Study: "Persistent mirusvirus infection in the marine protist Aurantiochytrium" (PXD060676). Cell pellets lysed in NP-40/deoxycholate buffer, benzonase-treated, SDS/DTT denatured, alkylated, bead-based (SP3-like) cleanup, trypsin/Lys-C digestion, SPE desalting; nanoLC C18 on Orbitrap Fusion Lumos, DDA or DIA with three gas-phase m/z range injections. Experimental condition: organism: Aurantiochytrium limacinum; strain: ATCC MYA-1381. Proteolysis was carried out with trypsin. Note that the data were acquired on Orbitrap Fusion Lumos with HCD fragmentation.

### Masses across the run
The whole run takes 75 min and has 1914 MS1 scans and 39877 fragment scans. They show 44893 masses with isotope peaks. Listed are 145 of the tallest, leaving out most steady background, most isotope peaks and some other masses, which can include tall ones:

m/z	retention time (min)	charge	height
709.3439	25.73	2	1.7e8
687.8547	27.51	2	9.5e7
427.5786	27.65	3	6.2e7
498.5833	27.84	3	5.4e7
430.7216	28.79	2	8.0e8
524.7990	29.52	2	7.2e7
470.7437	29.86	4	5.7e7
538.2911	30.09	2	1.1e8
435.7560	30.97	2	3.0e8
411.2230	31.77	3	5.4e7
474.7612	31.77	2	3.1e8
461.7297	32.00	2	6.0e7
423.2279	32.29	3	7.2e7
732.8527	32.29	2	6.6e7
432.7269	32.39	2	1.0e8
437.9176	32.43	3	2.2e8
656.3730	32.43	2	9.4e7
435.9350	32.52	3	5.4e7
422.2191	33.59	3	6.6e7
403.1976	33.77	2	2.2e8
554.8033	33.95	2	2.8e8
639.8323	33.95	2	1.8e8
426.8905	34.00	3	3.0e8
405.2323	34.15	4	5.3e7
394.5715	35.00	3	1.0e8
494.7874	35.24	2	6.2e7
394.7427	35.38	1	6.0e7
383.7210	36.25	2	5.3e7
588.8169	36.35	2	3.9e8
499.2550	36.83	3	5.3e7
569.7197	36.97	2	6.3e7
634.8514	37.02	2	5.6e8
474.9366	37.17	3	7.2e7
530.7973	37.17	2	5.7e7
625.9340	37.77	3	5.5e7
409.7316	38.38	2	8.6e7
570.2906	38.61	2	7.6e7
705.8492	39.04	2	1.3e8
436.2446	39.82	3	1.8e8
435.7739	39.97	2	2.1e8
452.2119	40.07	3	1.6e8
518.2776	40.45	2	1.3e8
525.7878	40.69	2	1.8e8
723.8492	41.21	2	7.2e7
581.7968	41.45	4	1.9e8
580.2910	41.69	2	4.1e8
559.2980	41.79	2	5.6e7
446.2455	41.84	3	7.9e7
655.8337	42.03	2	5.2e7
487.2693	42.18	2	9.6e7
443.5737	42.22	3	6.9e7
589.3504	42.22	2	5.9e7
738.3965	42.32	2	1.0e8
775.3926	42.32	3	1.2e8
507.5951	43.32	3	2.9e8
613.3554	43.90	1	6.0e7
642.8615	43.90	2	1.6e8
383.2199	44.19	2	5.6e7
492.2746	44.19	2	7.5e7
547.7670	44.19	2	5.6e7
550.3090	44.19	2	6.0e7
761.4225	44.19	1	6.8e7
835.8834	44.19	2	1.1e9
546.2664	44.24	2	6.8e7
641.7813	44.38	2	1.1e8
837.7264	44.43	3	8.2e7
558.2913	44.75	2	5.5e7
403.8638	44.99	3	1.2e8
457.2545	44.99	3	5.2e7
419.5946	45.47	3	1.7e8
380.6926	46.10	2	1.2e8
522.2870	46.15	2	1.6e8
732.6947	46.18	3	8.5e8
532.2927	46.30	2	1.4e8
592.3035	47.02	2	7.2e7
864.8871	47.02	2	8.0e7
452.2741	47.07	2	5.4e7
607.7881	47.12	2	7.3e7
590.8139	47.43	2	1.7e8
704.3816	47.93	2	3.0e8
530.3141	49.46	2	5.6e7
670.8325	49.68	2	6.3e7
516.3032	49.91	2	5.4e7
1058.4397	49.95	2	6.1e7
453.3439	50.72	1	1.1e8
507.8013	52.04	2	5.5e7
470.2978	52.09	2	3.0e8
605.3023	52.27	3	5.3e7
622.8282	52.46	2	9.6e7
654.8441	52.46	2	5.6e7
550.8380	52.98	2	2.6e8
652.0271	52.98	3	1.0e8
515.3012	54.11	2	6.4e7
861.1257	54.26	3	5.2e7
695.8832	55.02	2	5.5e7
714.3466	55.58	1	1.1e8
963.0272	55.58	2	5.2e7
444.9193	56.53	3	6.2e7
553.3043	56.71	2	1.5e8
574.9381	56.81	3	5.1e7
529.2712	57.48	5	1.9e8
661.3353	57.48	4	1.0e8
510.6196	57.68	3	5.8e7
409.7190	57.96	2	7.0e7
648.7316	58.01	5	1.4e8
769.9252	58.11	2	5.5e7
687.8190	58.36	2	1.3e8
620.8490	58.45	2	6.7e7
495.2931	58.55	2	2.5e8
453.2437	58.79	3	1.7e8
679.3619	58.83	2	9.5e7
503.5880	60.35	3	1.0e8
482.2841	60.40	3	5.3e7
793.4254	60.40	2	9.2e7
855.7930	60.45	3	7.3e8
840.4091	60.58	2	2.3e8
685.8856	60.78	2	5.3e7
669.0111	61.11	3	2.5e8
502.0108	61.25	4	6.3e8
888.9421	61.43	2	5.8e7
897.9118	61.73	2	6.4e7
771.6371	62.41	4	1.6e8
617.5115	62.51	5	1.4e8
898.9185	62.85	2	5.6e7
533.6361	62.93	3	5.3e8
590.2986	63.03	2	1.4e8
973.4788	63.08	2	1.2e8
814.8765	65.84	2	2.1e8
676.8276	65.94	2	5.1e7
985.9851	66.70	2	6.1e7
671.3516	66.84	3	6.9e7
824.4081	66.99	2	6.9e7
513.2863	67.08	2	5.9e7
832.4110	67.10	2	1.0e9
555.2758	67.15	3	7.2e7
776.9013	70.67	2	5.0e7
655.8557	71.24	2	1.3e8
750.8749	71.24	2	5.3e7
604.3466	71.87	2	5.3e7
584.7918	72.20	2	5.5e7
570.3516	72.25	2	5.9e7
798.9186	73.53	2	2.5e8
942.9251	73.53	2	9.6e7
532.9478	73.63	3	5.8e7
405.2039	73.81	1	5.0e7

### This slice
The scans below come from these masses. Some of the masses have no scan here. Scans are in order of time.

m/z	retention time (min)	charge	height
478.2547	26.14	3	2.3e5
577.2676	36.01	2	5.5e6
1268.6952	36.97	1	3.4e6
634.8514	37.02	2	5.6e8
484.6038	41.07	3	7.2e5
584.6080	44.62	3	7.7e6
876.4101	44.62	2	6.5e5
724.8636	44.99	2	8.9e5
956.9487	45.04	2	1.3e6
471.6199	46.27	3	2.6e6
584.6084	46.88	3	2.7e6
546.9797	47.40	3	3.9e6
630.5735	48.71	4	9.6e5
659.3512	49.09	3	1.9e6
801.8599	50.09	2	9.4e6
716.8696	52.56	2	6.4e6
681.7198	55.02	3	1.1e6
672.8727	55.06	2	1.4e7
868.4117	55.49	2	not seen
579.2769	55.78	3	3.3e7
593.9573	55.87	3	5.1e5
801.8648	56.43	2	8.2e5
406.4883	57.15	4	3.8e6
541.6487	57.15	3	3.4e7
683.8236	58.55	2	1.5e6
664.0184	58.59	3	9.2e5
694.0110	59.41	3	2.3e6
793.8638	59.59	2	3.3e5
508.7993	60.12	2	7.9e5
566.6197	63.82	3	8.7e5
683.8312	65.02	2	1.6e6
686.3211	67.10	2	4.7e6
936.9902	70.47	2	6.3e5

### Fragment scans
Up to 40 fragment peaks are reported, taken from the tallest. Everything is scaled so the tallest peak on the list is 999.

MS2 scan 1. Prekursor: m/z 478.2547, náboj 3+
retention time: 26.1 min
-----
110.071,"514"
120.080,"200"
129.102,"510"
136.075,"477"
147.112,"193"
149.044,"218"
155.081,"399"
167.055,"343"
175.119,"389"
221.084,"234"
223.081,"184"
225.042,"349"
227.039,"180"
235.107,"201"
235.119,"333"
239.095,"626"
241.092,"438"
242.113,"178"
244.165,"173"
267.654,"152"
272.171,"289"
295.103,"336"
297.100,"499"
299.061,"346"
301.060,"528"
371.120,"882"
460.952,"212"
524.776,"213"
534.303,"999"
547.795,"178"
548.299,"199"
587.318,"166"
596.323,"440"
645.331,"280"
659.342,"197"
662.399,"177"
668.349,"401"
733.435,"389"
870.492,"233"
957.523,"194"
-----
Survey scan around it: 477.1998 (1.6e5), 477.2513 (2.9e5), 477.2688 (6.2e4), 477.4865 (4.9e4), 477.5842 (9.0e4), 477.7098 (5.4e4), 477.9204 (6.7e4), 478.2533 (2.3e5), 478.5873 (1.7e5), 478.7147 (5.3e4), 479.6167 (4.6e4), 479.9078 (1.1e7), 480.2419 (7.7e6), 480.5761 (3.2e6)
Likeliest peptide: PGSPHSHAKPYVR
Conf.: 99%
Matched peaks:
imm. H: 110.071
imm. Y: 136.075
b2+: 155.081
y1+: 175.119
PH internal: 235.119
b3+: 242.113
y4++: 267.654
y4+: 534.303
y9++: 547.795
y9++ 13C: 548.299
y10-H2O++: 587.318
y10++: 596.323
y12-H2O++: 659.342
y5+: 662.399
y12++: 668.349
y6+: 733.435
y7+: 870.492
y8+: 957.523

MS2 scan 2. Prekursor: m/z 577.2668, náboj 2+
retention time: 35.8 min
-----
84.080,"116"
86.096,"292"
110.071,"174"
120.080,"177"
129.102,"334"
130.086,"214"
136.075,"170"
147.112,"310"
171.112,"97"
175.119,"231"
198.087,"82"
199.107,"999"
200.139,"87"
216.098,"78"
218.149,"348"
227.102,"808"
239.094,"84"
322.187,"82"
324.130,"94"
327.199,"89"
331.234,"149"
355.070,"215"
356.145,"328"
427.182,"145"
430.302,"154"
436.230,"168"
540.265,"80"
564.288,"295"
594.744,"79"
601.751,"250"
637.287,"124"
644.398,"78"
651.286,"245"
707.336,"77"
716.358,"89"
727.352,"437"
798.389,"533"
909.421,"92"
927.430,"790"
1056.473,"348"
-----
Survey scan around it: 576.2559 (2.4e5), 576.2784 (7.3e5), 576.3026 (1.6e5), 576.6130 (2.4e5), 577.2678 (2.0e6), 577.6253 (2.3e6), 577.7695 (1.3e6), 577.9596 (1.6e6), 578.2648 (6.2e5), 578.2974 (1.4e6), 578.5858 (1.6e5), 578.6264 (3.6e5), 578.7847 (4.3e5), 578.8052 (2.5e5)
Likeliest peptide: PEEAYQNFR
Conf.: 99%
Matched peaks:
imm. F: 120.080
imm. Y: 136.075
y1+: 175.119
a2+: 199.107
b2+: 227.102
y2+: 322.187
b3+: 356.145
b4+: 427.182
y3+: 436.230
y4+: 564.288
y5+: 727.352
y6+: 798.389
y7-H2O+: 909.421
y7+: 927.430
y8+: 1056.473

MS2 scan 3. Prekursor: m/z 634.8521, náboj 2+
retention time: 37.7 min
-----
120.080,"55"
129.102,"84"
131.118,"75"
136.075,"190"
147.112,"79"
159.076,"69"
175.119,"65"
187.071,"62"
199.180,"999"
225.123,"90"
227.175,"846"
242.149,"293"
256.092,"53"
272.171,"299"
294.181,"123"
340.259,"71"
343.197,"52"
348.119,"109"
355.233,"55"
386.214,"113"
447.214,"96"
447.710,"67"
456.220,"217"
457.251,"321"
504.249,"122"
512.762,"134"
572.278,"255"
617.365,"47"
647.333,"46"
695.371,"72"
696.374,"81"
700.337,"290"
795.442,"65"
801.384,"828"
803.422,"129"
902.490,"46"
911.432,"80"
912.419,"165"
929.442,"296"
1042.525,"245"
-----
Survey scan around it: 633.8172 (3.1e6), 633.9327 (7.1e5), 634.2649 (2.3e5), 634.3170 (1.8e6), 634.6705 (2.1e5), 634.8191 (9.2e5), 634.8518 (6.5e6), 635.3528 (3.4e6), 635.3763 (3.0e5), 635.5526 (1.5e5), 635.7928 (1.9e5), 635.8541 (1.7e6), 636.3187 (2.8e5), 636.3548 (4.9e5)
Likeliest peptide: LIIQTQDANPR
Conf.: 99%
Matched peaks:
DA-CO internal: 159.076
y1+: 175.119
DA internal: 187.071
a2+: 199.180
b2+: 227.175
IQ internal: 242.149
y2+: 272.171
b3+: 340.259
IQT internal: 343.197
IIQ internal: 355.233
y3+: 386.214
y8-H2O++: 456.220
y4+: 457.251
y9-H2O++: 512.762
y5+: 572.278
y6+: 700.337
y7+: 801.384
y8-H2O+: 911.432
y8-NH3+: 912.419
y8+: 929.442
y9+: 1042.525

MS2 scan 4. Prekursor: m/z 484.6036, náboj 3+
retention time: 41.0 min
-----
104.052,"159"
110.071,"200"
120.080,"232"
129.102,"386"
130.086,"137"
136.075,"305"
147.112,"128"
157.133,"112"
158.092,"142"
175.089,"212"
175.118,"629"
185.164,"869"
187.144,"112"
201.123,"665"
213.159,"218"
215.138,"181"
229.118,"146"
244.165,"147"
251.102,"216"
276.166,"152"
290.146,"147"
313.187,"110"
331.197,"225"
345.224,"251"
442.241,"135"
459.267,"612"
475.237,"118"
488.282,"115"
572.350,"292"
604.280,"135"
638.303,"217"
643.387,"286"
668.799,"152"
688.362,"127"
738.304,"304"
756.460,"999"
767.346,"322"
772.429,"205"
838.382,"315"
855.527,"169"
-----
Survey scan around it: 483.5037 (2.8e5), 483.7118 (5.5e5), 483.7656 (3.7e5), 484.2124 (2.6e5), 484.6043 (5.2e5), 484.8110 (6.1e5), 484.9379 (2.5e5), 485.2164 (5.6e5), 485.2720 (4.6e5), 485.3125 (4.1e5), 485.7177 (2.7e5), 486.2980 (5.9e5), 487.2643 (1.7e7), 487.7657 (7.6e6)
Likeliest peptide: no reliable match

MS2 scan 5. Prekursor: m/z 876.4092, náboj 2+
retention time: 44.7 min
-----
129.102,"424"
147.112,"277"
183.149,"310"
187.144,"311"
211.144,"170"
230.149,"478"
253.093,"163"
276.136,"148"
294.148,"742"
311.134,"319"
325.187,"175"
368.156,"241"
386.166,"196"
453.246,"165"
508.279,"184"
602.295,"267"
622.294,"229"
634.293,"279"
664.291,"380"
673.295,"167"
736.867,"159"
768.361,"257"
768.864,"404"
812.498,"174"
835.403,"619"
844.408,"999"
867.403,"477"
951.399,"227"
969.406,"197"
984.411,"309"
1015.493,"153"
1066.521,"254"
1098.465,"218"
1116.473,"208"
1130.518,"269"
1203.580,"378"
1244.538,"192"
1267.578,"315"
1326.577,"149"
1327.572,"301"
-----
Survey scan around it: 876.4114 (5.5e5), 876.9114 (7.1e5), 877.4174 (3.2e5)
Likeliest peptide: EAQGVHDTMFQTIM(ox)K
Conf.: 99%
Matched peaks:
y1-H2O+: 129.102
y1+: 147.112
y2-CH4SO+: 230.149
HD internal: 253.093
y2-H2O+: 276.136
y2+: 294.148
b3-H2O+: 311.134
b4-H2O+: 368.156
b4+: 386.166
y4+: 508.279
y10-CH4SO++: 602.295
b6+: 622.294
y10++: 634.293
b12-H2O++: 664.291
b12++: 673.295
precursor-CH4SO++: 844.408
precursor-H2O++: 867.403
b9-H2O+: 951.399
b9+: 969.406
y8+: 1015.493
y9-CH4SO+: 1066.521
b10-H2O+: 1098.465
b10+: 1116.473
y9+: 1130.518
y10-CH4SO+: 1203.580
b11+: 1244.538
y10+: 1267.578
b12-H2O+: 1327.572

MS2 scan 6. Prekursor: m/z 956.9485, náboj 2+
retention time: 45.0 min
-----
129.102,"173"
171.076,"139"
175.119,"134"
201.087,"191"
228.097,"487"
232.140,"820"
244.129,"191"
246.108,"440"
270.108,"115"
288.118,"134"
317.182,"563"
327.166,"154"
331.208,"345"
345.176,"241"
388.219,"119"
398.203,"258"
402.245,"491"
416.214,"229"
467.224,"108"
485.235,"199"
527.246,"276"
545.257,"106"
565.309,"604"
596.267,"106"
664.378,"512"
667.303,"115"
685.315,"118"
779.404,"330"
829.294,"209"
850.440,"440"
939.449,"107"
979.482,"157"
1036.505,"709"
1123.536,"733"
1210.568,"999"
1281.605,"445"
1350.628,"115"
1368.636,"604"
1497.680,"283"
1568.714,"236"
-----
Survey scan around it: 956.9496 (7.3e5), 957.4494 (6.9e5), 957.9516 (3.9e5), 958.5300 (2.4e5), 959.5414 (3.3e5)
Likeliest peptide: SKEAESATAETSTTEN(deam)KK
Conf.: 45%
Matched peaks:
y1-H2O+: 129.102
ATA internal: 244.129
AES-H2O internal: 270.108
AES internal: 288.118
a3+: 317.182
b3-H2O+: 327.166
b3+: 345.176
a4+: 388.219
b4-H2O+: 398.203
b4+: 416.214
b5-H2O+: 527.246
b5+: 545.257
b7-H2O+: 685.315
y11+: 1210.568
y12+: 1281.605
y13-H2O+: 1350.628
y13+: 1368.636
y14+: 1497.680
y15+: 1568.714

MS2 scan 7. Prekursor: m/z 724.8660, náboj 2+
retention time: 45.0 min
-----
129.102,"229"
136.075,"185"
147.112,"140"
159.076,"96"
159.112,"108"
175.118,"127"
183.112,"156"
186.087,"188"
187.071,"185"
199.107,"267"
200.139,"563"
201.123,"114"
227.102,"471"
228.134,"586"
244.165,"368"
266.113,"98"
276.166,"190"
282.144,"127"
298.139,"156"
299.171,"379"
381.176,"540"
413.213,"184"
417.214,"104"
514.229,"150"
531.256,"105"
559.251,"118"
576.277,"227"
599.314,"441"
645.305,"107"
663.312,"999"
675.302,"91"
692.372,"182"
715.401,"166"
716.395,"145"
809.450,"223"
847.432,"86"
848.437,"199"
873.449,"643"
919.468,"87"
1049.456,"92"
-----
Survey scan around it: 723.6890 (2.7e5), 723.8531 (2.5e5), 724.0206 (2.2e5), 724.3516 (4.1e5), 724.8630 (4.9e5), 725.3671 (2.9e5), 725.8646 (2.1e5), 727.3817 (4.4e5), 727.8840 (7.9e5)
Likeliest peptide: NLANYPLPGNM(ox)TK
Conf.: 90%
Runners-up: NLANYPLP(ox)GNMTK (10%)
The site of the modification is ambiguous.
Matched peaks (first sequence):
y1-H2O+: 129.102
imm. Y: 136.075
y1+: 147.112
AN internal: 186.087
a2+: 200.139
b2+: 228.134
b3-NH3+: 282.144
b3+: 299.171
b4+: 413.213
b5-NH3+: 559.251
b5+: 576.277
y6-CH4SO+: 599.314
y6-H2O+: 645.305
y6+: 663.312
y8-CH4SO+: 809.450
y8+: 873.449

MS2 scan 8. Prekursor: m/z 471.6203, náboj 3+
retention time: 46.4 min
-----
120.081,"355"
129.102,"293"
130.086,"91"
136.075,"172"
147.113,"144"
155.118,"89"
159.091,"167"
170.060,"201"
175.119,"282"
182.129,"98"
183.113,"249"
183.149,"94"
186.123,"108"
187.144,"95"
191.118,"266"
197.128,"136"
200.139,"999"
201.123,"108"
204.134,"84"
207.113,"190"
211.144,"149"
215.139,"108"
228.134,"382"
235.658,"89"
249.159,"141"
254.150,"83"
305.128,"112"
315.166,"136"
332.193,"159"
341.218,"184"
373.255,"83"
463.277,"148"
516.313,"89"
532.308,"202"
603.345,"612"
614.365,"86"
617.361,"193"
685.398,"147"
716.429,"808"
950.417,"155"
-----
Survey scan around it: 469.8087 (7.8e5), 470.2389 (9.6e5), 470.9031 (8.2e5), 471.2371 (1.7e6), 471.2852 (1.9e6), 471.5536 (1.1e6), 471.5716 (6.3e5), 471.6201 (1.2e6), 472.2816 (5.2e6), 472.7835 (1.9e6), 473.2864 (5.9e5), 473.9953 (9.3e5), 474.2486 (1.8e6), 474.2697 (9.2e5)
Likeliest peptide: AFGKPLLSQPVVR isolated at M+1
Conf.: 80%
Matched peaks:
imm. F: 120.081
y1+: 175.119
a2+: 191.118
y4++: 235.658
y3+: 373.255
b6+: 614.365
y6+: 685.398

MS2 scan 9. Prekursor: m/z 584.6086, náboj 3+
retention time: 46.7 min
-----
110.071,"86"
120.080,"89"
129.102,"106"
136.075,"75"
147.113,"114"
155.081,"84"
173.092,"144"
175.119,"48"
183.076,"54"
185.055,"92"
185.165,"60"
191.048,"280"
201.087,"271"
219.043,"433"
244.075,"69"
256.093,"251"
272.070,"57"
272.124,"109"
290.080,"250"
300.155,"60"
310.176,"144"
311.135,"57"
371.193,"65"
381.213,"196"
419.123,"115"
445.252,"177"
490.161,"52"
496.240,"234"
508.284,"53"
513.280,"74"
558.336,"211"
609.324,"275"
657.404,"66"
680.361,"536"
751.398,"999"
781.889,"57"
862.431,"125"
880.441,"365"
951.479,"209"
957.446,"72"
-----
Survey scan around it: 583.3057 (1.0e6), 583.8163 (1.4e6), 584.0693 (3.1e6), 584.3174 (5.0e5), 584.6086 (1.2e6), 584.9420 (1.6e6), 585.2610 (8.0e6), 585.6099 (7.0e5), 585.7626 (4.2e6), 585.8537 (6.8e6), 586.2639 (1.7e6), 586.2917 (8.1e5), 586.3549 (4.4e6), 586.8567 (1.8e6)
Likeliest peptide: EAQGVHDTMFQTIM(ox)K
Conf.: 55%
Matched peaks:
imm. H: 110.071
imm. F: 120.080
y1-H2O+: 129.102
y1+: 147.113
a2+: 173.092
b2-H2O+: 183.076
b2+: 201.087
b3-H2O+: 311.135
y4+: 508.284

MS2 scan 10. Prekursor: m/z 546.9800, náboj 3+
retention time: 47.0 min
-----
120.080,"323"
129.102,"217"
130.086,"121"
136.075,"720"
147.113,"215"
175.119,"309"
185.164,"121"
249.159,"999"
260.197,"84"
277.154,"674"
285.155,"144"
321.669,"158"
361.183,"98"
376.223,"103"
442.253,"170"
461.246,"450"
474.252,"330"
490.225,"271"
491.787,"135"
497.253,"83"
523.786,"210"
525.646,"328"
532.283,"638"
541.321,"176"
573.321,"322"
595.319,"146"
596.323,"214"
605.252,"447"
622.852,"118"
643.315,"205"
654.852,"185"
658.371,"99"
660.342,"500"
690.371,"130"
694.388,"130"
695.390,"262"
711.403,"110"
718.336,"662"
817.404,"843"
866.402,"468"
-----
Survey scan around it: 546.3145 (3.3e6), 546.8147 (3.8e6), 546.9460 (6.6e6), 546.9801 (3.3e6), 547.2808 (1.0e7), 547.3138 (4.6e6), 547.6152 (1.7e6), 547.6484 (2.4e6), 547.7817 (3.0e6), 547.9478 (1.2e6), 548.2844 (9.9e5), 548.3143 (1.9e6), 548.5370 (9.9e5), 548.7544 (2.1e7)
Likeliest peptide: R(me)KTVTAM(ox)D(me)VVYALK
Conf.: 20%
Runners-up: RK(me)TVTAM(ox)D(me)VVYALK (10%); R(me)K(me)TVTAM(ox)DVVYALK (10%)
The site of the modification is ambiguous.
Matched peaks (first sequence):
y1-H2O+: 129.102
y1-NH3+: 130.086
imm. Y: 136.075
y1+: 147.113
y2+: 260.197
b8++: 474.252
b9++: 523.786
precursor-CH4SO+++: 525.646
b10++: 573.321
b11++: 654.852
b12++: 690.371

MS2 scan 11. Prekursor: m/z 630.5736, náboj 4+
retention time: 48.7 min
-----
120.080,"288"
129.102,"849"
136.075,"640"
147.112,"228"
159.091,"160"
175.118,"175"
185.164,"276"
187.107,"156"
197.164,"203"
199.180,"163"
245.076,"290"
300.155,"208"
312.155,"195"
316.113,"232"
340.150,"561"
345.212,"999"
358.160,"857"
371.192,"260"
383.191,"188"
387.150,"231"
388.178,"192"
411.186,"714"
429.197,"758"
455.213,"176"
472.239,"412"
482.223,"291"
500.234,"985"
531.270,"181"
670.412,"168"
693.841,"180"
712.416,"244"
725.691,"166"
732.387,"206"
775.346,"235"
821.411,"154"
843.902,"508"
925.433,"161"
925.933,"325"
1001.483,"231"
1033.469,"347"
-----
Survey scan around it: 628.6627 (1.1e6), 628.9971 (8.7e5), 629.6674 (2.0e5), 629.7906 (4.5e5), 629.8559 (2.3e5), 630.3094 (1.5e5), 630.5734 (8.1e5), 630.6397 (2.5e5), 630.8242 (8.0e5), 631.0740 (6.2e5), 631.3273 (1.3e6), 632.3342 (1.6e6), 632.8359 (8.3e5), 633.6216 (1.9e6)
Likeliest peptide: KIIVDTYGGWGAHGGGAFSGKDPTK
Conf.: 90%
Matched peaks:
imm. F: 120.080
y1-H2O+: 129.102
imm. Y: 136.075
y1+: 147.112
imm. W: 159.091
y3+: 345.212
b6+: 670.412
y15++: 693.841
b22+++: 725.691
y7+: 732.387
y18++: 843.902
y19++: 925.433
y19++ 13C: 925.933
y21++: 1033.469

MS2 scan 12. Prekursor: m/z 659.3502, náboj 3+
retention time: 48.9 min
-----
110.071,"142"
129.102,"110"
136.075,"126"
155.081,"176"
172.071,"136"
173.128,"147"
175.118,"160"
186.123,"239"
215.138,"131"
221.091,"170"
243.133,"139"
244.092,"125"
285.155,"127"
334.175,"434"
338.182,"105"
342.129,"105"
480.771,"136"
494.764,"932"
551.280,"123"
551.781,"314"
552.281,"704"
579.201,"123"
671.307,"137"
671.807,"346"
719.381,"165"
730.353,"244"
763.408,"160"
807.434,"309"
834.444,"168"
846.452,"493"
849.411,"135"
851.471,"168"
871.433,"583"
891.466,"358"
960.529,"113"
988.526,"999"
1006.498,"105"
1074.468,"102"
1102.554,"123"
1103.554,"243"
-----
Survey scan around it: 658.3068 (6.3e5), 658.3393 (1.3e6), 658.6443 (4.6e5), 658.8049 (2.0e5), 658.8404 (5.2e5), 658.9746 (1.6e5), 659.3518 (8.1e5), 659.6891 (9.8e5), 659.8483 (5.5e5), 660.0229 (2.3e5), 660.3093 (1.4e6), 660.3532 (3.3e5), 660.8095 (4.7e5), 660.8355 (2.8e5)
Likeliest peptide: NGVSERPLLPGAAEQLFR with a sodium ion in place of a proton (+21.982 Da); the site is not settled
Conf.: 40%
Matched peaks:
b2+: 172.071
y1+: 175.118
b9++: 494.764
y6+: 763.408
y7+: 834.444
y8+: 891.466

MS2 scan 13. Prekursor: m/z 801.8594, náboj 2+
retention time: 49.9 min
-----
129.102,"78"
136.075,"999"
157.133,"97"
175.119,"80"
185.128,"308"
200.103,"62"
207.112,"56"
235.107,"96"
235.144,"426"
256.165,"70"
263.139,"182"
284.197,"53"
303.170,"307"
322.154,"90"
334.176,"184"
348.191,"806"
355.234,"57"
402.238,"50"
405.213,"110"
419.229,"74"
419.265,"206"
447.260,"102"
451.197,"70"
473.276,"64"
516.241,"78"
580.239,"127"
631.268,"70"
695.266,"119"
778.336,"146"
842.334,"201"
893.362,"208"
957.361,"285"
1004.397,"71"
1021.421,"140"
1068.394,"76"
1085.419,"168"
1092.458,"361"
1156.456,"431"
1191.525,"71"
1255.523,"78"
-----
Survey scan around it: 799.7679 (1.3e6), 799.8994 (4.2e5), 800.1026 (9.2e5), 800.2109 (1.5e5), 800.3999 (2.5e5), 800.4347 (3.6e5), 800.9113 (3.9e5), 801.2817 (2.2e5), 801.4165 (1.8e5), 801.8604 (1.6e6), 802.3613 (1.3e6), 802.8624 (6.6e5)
Likeliest peptide: LAYVAQDFDEEM(ox)R
Conf.: 99%
Matched peaks:
imm. Y: 136.075
a2+: 157.133
y1+: 175.119
b2+: 185.128
AQ internal: 200.103
AY-CO internal: 207.112
AY internal: 235.107
YV-CO internal: 235.144
YV internal: 263.139
y2+: 322.154
AYV internal: 334.176
b3+: 348.191
AYVA internal: 405.213
a4+: 419.265
b4+: 447.260
y3+: 451.197
y4-CH4SO+: 516.241
y4+: 580.239
y5-CH4SO+: 631.268
y5+: 695.266
y6-CH4SO+: 778.336
y6+: 842.334
y7-CH4SO+: 893.362
y7+: 957.361
y8-CH4SO+: 1021.421
y8-NH3+: 1068.394
y8+: 1085.419
y9-CH4SO+: 1092.458
y9+: 1156.456
y10-CH4SO+: 1191.525
y10+: 1255.523

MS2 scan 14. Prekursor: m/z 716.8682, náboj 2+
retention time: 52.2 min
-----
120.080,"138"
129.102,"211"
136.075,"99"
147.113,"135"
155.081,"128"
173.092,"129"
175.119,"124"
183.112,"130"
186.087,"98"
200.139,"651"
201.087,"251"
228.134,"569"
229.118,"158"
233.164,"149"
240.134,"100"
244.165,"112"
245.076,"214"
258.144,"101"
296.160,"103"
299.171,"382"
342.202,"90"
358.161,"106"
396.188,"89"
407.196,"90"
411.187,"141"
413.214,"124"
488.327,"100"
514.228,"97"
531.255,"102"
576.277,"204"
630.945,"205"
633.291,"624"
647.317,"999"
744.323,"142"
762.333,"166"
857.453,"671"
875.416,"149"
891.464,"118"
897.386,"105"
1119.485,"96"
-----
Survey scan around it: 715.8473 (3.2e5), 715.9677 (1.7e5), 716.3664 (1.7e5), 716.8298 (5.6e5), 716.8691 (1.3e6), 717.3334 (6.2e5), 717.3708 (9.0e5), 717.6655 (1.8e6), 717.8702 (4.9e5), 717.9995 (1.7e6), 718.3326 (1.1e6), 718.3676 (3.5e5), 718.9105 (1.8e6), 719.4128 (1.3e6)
Relative to scan 7, this peptide measures about 16.00 Da lighter. The peaks in common include that scan's b2+, b3+, b4+, b5+ and y1+. Shifted by that mass: scan 7's y6+ to 647.317, y8+ to 857.453.
Likeliest peptide: NLANYPLPGNMTK
Conf.: 99%
Matched peaks:
y1-H2O+: 129.102
imm. Y: 136.075
y1+: 147.113
PG internal: 155.081
AN internal: 186.087
a2+: 200.139
b2+: 228.134
b3+: 299.171
b4-NH3+: 396.188
b4+: 413.214
b5+: 576.277
y6+: 647.317
y8+: 857.453

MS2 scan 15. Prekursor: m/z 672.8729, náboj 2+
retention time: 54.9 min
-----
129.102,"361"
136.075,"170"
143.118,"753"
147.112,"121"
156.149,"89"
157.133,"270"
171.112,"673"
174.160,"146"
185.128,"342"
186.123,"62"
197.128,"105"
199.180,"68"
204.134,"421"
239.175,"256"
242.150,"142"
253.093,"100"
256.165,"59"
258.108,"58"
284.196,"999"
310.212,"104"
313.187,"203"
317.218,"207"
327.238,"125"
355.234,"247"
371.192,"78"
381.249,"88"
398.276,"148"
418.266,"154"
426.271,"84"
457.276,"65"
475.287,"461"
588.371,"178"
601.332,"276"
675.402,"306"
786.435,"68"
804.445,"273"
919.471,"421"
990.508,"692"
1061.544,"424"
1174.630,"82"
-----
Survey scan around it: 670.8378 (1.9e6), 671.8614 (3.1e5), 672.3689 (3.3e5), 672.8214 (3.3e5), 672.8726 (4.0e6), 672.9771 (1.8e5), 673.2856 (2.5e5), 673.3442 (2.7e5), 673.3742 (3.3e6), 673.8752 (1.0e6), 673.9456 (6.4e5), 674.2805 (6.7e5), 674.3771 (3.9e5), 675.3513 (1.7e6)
Likeliest peptide: GILAADESIGTIGK
Conf.: 99%
Matched peaks:
y1-H2O+: 129.102
a2+: 143.118
y1+: 147.112
LA-CO internal: 157.133
b2+: 171.112
LA internal: 185.128
y2-H2O+: 186.123
y2+: 204.134
LAA internal: 256.165
AAD internal: 258.108
b3+: 284.196
y3+: 317.218
a4+: 327.238
b4+: 355.234
LAAD internal: 371.192
a5+: 398.276
y4+: 418.266
b5+: 426.271
y5-H2O+: 457.276
y5+: 475.287
y6+: 588.371
y7+: 675.402
y8-H2O+: 786.435
y8+: 804.445
y9+: 919.471
y10+: 990.508
y11+: 1061.544
y12+: 1174.630

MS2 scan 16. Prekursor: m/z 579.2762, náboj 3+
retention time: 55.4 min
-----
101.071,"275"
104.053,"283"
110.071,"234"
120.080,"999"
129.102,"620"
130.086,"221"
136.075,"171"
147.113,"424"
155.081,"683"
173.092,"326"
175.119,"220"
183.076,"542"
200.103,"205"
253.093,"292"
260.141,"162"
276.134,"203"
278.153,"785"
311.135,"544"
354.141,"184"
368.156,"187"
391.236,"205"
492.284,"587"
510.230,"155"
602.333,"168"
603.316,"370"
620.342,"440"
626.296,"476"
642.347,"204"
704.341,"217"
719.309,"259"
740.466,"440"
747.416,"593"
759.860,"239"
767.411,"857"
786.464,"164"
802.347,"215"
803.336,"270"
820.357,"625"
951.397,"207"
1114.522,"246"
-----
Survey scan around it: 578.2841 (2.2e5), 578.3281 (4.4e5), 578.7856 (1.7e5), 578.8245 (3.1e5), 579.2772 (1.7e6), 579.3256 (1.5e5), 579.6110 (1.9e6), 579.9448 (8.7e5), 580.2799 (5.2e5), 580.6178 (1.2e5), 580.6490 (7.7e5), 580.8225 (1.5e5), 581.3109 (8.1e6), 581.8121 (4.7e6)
Relative to scan 5, this peptide measures about 16.00 Da lighter. Shared peaks include that scan's y1+. Moved by the same mass, divided by the ion's charge: scan 5's y2+ to 278.153, y4+ to 492.284, y9+ to 1114.522, y10++ to 626.296.
Likeliest peptide: EAQGVHDTMFQTIMK
Conf.: 99%
Matched peaks:
imm. Q: 101.071
imm. M: 104.053
imm. H: 110.071
imm. F: 120.080
y1-H2O+: 129.102
y1-NH3+: 130.086
y1+: 147.113
a2+: 173.092
b2-H2O+: 183.076
AQ internal: 200.103
HD internal: 253.093
y2-H2O+: 260.141
FQ internal: 276.134
y2+: 278.153
b3-H2O+: 311.135
HDT internal: 354.141
b4-H2O+: 368.156
y3+: 391.236
y4+: 492.284
y5-H2O+: 602.333
y5-NH3+: 603.316
y5+: 620.342
y10++: 626.296
y12++: 704.341
b7-H2O+: 719.309
y13-NH3++: 759.860
y6+: 767.411
b8-H2O+: 820.357
b9-H2O+: 951.397
y9+: 1114.522

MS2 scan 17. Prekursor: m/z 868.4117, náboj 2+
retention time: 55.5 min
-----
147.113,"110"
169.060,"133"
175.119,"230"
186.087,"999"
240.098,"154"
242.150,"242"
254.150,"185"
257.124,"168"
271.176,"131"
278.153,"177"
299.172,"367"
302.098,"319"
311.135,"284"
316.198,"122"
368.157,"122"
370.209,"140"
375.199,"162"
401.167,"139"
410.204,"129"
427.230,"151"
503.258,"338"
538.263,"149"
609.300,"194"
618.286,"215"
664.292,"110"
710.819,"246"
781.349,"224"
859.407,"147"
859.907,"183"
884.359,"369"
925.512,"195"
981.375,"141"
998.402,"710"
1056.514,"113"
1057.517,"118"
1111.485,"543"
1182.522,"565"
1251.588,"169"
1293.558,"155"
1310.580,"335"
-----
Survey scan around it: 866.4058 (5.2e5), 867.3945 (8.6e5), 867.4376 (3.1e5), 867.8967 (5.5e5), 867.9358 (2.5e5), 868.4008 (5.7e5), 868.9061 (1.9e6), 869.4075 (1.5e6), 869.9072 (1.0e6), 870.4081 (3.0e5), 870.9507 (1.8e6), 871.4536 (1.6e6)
Relative to scan 5, this peptide measures about 16.00 Da lighter. Recurring here: scan 5's y1+. Shifted by that mass: scan 5's y2+ to 278.153, y10+ to 1251.588.
Likeliest peptide: EAQGVHDTMFQTIMK
Conf.: 60%
Matched peaks:
y1+: 147.113
y2+: 278.153
b3-H2O+: 311.135
b4-H2O+: 368.157
b12-H2O++: 664.292
precursor-H2O++: 859.407
precursor-NH3++: 859.907
y10+: 1251.588

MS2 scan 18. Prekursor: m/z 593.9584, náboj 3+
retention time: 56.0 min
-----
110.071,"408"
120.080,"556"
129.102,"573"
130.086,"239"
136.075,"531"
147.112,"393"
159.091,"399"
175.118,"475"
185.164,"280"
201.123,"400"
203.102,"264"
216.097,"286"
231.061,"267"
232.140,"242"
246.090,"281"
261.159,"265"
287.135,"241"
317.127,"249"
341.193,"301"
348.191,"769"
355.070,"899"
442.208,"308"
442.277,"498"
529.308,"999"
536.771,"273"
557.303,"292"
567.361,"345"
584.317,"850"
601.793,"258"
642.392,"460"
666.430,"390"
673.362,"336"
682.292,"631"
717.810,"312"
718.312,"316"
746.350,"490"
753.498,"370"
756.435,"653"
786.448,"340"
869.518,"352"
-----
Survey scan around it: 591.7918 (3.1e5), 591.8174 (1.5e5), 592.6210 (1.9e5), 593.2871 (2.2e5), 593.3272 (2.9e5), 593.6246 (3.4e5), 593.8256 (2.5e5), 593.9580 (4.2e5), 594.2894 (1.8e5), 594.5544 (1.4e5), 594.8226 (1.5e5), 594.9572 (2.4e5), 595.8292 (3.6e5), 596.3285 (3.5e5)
Likeliest peptide: SRLEEMHAYMDAVVK isolated at M+1
Conf.: 85%
Matched peaks:
imm. H: 110.071
y1-H2O+: 129.102
y1-NH3+: 130.086
imm. Y: 136.075
y1+: 147.112
b7++: 442.208
b11++: 682.292
b12++: 717.810
b12++ 13C: 718.312
b6+: 746.350

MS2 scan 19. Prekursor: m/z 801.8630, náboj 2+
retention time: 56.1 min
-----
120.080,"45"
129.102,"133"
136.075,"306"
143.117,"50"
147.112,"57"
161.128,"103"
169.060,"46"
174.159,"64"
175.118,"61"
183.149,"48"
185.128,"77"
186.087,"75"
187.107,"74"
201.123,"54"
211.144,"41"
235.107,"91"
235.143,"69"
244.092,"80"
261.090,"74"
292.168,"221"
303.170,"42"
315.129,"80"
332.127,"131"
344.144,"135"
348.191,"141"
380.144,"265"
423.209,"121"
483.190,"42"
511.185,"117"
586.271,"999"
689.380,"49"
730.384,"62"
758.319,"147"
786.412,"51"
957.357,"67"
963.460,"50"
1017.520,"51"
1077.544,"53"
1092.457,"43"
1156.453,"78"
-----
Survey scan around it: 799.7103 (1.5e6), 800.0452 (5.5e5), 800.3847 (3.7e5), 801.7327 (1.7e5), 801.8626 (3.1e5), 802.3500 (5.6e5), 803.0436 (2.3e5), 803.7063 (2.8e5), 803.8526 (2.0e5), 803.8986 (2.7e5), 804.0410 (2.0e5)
The same precursor as scan 13, but 6 min later. Recurring here: scan 13's b2+, b3+, y1+, y7+ and y9+.
Likeliest peptide: LAYVAQDFDEEM(ox)R
Conf.: 90%
Matched peaks:
imm. F: 120.080
imm. Y: 136.075
y1+: 175.118
b2+: 185.128
b3+: 348.191
y7+: 957.357
y9-CH4SO+: 1092.457
y9+: 1156.453

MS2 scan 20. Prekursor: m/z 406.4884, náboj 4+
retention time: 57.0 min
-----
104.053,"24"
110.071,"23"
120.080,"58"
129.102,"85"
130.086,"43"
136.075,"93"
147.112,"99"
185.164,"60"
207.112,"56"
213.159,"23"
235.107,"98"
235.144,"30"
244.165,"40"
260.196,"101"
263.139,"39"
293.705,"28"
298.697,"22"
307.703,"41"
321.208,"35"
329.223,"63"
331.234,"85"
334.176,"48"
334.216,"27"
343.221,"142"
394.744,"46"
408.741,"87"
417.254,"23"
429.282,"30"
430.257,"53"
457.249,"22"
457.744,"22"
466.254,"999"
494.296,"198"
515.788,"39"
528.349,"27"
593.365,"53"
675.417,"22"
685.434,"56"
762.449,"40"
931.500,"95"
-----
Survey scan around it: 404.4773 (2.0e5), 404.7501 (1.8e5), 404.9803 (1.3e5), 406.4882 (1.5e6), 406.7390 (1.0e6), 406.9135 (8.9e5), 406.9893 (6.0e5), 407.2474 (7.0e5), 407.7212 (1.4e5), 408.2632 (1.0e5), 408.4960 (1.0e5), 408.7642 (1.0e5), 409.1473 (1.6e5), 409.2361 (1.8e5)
Likeliest peptide: R(me)K(me)TVTAMDVVYALK
Conf.: 85%
Matched peaks:
imm. M: 104.053
y1-H2O+: 129.102
y1-NH3+: 130.086
imm. Y: 136.075
y1+: 147.112
YA-CO internal: 207.112
YA internal: 235.107
VY-CO internal: 235.144
K(me)T internal: 244.165
y2+: 260.196
VY internal: 263.139
b5-H2O++: 298.697
b5++: 307.703
y3+: 331.234
VYA internal: 334.176
b6-H2O++: 334.216
b6++: 343.221
b7++: 408.741
b8-H2O++: 457.249
b8-NH3++: 457.744
b8++: 466.254
y4+: 494.296
b9++: 515.788
y5+: 593.365
b6+: 685.434
b8+: 931.500

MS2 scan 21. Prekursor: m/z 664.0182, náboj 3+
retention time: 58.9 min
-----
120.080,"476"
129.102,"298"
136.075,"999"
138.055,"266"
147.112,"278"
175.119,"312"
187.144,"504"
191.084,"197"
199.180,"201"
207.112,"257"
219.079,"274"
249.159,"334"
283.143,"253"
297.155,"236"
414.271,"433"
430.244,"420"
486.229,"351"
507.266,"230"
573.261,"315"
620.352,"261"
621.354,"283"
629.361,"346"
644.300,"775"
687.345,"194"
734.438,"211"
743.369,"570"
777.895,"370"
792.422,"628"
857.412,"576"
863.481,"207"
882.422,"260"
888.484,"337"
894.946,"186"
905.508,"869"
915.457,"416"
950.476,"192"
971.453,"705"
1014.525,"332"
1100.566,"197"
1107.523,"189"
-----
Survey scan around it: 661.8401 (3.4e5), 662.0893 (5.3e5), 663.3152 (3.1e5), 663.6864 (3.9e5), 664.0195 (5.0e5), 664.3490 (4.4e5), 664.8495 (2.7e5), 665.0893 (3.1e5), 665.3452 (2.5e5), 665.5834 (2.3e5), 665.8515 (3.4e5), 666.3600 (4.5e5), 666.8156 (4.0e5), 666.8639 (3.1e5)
Likeliest peptide: RTAEDAVNNILYNTPAVK isolated at M+1
Conf.: 99%
Matched peaks:
y1-H2O+: 129.102
imm. Y: 136.075
y1+: 147.112
y5-H2O++: 249.159
y4+: 414.271
b9++: 486.229
b5+: 573.261
y6+: 629.361
b6+: 644.300
b7+: 743.369
y7+: 792.422
b8+: 857.412
y8-NH3+: 888.484
y8+: 905.508
b9+: 971.453

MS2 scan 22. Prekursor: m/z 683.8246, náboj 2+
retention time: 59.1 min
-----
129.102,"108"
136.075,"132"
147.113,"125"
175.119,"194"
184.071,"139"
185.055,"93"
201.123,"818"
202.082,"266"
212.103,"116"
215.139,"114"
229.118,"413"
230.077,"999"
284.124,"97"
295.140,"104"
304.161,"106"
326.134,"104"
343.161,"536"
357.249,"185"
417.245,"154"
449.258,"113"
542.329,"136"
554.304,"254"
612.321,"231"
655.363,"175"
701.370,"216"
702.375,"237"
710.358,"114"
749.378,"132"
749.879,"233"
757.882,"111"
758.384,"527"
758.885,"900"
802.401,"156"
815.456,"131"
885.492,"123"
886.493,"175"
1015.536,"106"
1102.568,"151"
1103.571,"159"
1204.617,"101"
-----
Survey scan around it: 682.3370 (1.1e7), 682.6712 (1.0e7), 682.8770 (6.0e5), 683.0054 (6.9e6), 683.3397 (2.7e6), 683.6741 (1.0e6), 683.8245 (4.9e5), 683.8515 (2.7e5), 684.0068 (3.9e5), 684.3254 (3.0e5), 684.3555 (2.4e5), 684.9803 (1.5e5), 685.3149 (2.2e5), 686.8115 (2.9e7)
Likeliest peptide: DLADDFM(ox)GGAPIK isolated at M+1
Conf.: 70%
Matched peaks:
y1-H2O+: 129.102
y1+: 147.113
a2+: 201.123
b2+: 229.118
y3+: 357.249
y6+: 542.329

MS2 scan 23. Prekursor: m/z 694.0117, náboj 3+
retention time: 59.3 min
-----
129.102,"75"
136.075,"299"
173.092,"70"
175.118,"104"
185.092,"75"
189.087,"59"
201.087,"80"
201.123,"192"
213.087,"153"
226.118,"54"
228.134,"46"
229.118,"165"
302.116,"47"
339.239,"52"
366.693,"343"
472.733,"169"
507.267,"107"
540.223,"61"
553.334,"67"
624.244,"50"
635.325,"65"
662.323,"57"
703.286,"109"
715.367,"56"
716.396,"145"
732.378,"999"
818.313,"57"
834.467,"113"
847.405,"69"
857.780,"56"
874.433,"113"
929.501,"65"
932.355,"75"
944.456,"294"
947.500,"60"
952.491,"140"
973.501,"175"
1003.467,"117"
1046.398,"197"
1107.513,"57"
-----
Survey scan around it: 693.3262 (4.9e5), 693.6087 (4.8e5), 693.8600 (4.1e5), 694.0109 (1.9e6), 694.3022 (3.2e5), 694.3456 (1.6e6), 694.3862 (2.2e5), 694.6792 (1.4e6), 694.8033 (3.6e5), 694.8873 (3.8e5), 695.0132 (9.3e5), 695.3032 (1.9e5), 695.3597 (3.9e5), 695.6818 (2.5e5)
Likeliest peptide: no peptide assigned

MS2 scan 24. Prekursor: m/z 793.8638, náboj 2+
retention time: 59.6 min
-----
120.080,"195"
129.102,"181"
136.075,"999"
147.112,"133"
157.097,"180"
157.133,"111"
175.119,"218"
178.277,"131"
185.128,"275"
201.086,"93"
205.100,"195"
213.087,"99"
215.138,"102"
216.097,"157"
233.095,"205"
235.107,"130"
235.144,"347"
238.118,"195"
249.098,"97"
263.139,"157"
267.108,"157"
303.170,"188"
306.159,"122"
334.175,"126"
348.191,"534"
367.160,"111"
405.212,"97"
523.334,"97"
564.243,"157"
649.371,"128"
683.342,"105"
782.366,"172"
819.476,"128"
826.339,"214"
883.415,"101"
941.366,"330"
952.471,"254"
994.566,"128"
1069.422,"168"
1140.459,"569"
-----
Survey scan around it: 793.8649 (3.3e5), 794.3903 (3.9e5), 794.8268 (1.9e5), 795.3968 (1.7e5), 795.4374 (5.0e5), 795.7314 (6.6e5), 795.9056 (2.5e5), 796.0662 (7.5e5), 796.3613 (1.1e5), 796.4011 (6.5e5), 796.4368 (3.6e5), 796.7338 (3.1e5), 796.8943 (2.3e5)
Relative to scan 13, the neutral mass is about 15.99 Da lighter. Recurring here: scan 13's b2+, b3+ and y1+. Shifted by that mass: that scan's y2+ to 306.159, y4+ to 564.243, y6+ to 826.339, y7+ to 941.366, y8+ to 1069.422.
Likeliest peptide: LAYVAQDFDEEMR
Conf.: 99%
Matched peaks:
imm. F: 120.080
imm. Y: 136.075
a2+: 157.133
y1+: 175.119
b2+: 185.128
AY internal: 235.107
YV-CO internal: 235.144
YV internal: 263.139
y2+: 306.159
AYV internal: 334.175
b3+: 348.191
AYVA internal: 405.212
y4+: 564.243
y6+: 826.339
y7+: 941.366
y8+: 1069.422
y9+: 1140.459

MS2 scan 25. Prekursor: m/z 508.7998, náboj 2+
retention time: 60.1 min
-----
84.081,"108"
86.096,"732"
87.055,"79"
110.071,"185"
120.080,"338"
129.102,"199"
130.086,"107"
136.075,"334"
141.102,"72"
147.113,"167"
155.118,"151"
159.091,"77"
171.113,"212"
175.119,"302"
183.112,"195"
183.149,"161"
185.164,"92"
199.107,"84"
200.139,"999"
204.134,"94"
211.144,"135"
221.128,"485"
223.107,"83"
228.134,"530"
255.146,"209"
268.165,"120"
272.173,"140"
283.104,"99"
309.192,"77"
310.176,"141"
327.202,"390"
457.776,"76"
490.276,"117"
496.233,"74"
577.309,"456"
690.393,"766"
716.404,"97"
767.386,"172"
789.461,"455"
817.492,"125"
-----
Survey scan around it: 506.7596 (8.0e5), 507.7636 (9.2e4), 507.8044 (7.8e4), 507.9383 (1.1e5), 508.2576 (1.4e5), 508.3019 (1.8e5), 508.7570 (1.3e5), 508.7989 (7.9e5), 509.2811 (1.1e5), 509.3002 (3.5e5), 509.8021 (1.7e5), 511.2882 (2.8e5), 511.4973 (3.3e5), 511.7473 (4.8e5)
Likeliest peptide: NLVLSAFPR
Conf.: 99%
Matched peaks:
imm. L/I: 86.096
a1+: 87.055
imm. F: 120.080
y1+: 175.119
a2+: 200.139
b2+: 228.134
y2-NH3+: 255.146
y2+: 272.173
b3-H2O+: 309.192
b3-NH3+: 310.176
b3+: 327.202
y4+: 490.276
y5+: 577.309
y6+: 690.393
y7+: 789.461

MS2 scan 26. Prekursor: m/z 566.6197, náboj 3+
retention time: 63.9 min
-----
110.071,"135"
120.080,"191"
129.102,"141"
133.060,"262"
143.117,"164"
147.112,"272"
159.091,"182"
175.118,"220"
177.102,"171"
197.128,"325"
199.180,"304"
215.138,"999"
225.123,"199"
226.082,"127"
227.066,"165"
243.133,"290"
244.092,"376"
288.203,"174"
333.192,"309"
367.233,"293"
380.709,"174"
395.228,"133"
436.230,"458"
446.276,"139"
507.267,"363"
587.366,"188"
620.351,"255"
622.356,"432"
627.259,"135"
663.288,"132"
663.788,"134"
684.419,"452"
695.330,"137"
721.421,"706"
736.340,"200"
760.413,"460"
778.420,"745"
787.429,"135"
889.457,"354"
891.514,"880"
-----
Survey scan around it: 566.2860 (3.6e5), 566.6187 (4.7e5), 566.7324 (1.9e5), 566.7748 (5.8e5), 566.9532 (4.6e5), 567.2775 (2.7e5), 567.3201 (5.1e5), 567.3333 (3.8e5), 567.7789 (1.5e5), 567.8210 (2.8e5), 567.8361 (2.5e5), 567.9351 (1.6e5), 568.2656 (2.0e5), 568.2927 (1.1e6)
Likeliest peptide: HLNAMQTNCPWLLR isolated at M+1
Conf.: 99%
Matched peaks:
imm. H: 110.071
imm. W: 159.091
y1+: 175.118
y2+: 288.203
b4+: 436.230
y4+: 587.366
y5+: 684.419
b6+: 695.330
y6+: 787.429

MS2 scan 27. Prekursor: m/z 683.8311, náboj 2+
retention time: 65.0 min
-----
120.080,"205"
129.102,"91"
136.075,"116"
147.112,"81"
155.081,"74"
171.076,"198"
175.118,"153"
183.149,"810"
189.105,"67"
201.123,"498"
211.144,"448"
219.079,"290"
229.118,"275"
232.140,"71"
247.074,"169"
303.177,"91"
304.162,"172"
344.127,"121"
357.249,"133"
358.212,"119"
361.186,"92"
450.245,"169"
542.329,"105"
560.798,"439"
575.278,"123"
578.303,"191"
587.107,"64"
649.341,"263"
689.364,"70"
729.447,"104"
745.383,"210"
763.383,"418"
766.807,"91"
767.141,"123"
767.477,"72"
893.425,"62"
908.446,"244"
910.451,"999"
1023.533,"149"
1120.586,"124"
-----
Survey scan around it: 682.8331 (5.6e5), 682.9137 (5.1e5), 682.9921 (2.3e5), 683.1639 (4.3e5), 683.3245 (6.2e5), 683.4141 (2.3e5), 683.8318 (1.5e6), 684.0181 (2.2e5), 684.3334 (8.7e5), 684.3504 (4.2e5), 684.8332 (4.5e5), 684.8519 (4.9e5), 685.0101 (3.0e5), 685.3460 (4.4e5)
Likeliest peptide: DLADDFM(ox)GGAPIK isolated at M+1
Conf.: 65%
Matched peaks:
imm. F: 120.080
y1-H2O+: 129.102
y1+: 147.112
a2+: 201.123
b2+: 229.118
y3+: 357.249
y6+: 542.329
y7+: 689.364

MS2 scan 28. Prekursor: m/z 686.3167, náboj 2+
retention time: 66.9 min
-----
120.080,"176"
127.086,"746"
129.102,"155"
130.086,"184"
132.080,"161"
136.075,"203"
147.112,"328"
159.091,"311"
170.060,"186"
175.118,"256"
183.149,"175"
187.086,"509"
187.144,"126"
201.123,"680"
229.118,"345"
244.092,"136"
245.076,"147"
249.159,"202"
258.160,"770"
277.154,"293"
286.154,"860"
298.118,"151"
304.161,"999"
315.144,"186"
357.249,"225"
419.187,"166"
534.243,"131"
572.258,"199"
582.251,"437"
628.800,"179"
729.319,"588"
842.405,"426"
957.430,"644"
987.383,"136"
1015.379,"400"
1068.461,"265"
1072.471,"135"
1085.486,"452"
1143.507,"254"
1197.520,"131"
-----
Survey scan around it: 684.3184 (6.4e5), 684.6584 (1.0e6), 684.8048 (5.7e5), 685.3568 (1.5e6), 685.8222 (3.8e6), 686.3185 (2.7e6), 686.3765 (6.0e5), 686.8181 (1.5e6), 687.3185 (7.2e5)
Likeliest peptide: unknown

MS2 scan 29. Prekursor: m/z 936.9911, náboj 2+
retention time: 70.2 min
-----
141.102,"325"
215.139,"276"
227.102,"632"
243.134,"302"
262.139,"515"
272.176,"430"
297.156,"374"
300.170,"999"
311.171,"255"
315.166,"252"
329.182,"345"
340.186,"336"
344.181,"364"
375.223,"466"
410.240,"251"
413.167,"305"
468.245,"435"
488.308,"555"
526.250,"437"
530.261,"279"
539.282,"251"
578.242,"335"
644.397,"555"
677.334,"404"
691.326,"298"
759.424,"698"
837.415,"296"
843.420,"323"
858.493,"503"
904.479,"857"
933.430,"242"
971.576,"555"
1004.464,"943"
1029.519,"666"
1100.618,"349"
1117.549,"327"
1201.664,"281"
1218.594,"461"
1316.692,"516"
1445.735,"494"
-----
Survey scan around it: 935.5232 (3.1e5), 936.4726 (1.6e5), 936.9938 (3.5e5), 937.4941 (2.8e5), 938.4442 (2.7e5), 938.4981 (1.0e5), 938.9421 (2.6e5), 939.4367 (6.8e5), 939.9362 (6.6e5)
Likeliest peptide: VGGTLEDTELVN(deam)GVILDK
Conf.: 99%
Matched peaks:
y2+: 262.139
b4-H2O+: 297.156
b4+: 315.166
GGTL internal: 329.182
TLE internal: 344.181
y3+: 375.223
b5-H2O+: 410.240
y4+: 488.308
b6-H2O+: 539.282
y6+: 644.397
y7+: 759.424
y8+: 858.493
y9+: 971.576
y10+: 1100.618
y11+: 1201.664
y12+: 1316.692
y13+: 1445.735

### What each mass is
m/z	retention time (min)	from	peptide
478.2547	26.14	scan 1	PGSPHSHAKPYVR
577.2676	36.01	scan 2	PEEAYQNFR
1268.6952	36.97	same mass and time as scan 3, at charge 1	LIIQTQDANPR
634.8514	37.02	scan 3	LIIQTQDANPR
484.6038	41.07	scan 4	unknown
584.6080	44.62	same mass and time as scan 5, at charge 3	EAQGVHDTMFQTIM(ox)K
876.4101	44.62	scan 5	EAQGVHDTMFQTIM(ox)K
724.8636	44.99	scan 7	NLANYPLPGNM(ox)TK (site uncertain)
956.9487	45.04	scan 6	SKEAESATAETSTTEN(deam)KK (only a guess)
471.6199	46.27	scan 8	AFGKPLLSQPVVR isolated at M+1 (uncertain)
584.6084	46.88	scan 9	EAQGVHDTMFQTIM(ox)K (uncertain)
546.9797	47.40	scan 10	R(me)KTVTAM(ox)D(me)VVYALK (only a guess)
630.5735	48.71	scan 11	KIIVDTYGGWGAHGGGAFSGKDPTK
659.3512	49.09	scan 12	NGVSERPLLPGAAEQLFR plus a sodium ion in place of a proton (+21.982 Da), site not determined (only a guess)
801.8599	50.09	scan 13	LAYVAQDFDEEM(ox)R
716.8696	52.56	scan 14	NLANYPLPGNMTK
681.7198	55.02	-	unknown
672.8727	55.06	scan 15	GILAADESIGTIGK
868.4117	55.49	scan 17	EAQGVHDTMFQTIMK (uncertain)
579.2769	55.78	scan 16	EAQGVHDTMFQTIMK
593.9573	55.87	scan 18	SRLEEMHAYMDAVVK isolated at M+1
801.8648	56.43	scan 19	LAYVAQDFDEEM(ox)R
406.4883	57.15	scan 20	R(me)K(me)TVTAMDVVYALK
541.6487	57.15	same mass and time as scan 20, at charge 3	R(me)K(me)TVTAMDVVYALK
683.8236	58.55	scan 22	DLADDFM(ox)GGAPIK isolated at M+1 (uncertain)
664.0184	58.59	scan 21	RTAEDAVNNILYNTPAVK isolated at M+1
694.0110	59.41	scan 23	unknown
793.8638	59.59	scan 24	LAYVAQDFDEEMR
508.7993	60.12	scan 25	NLVLSAFPR
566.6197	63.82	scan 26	HLNAMQTNCPWLLR isolated at M+1
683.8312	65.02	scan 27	DLADDFM(ox)GGAPIK isolated at M+1 (uncertain)
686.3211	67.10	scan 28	unknown
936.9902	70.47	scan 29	VGGTLEDTELVN(deam)GVILDK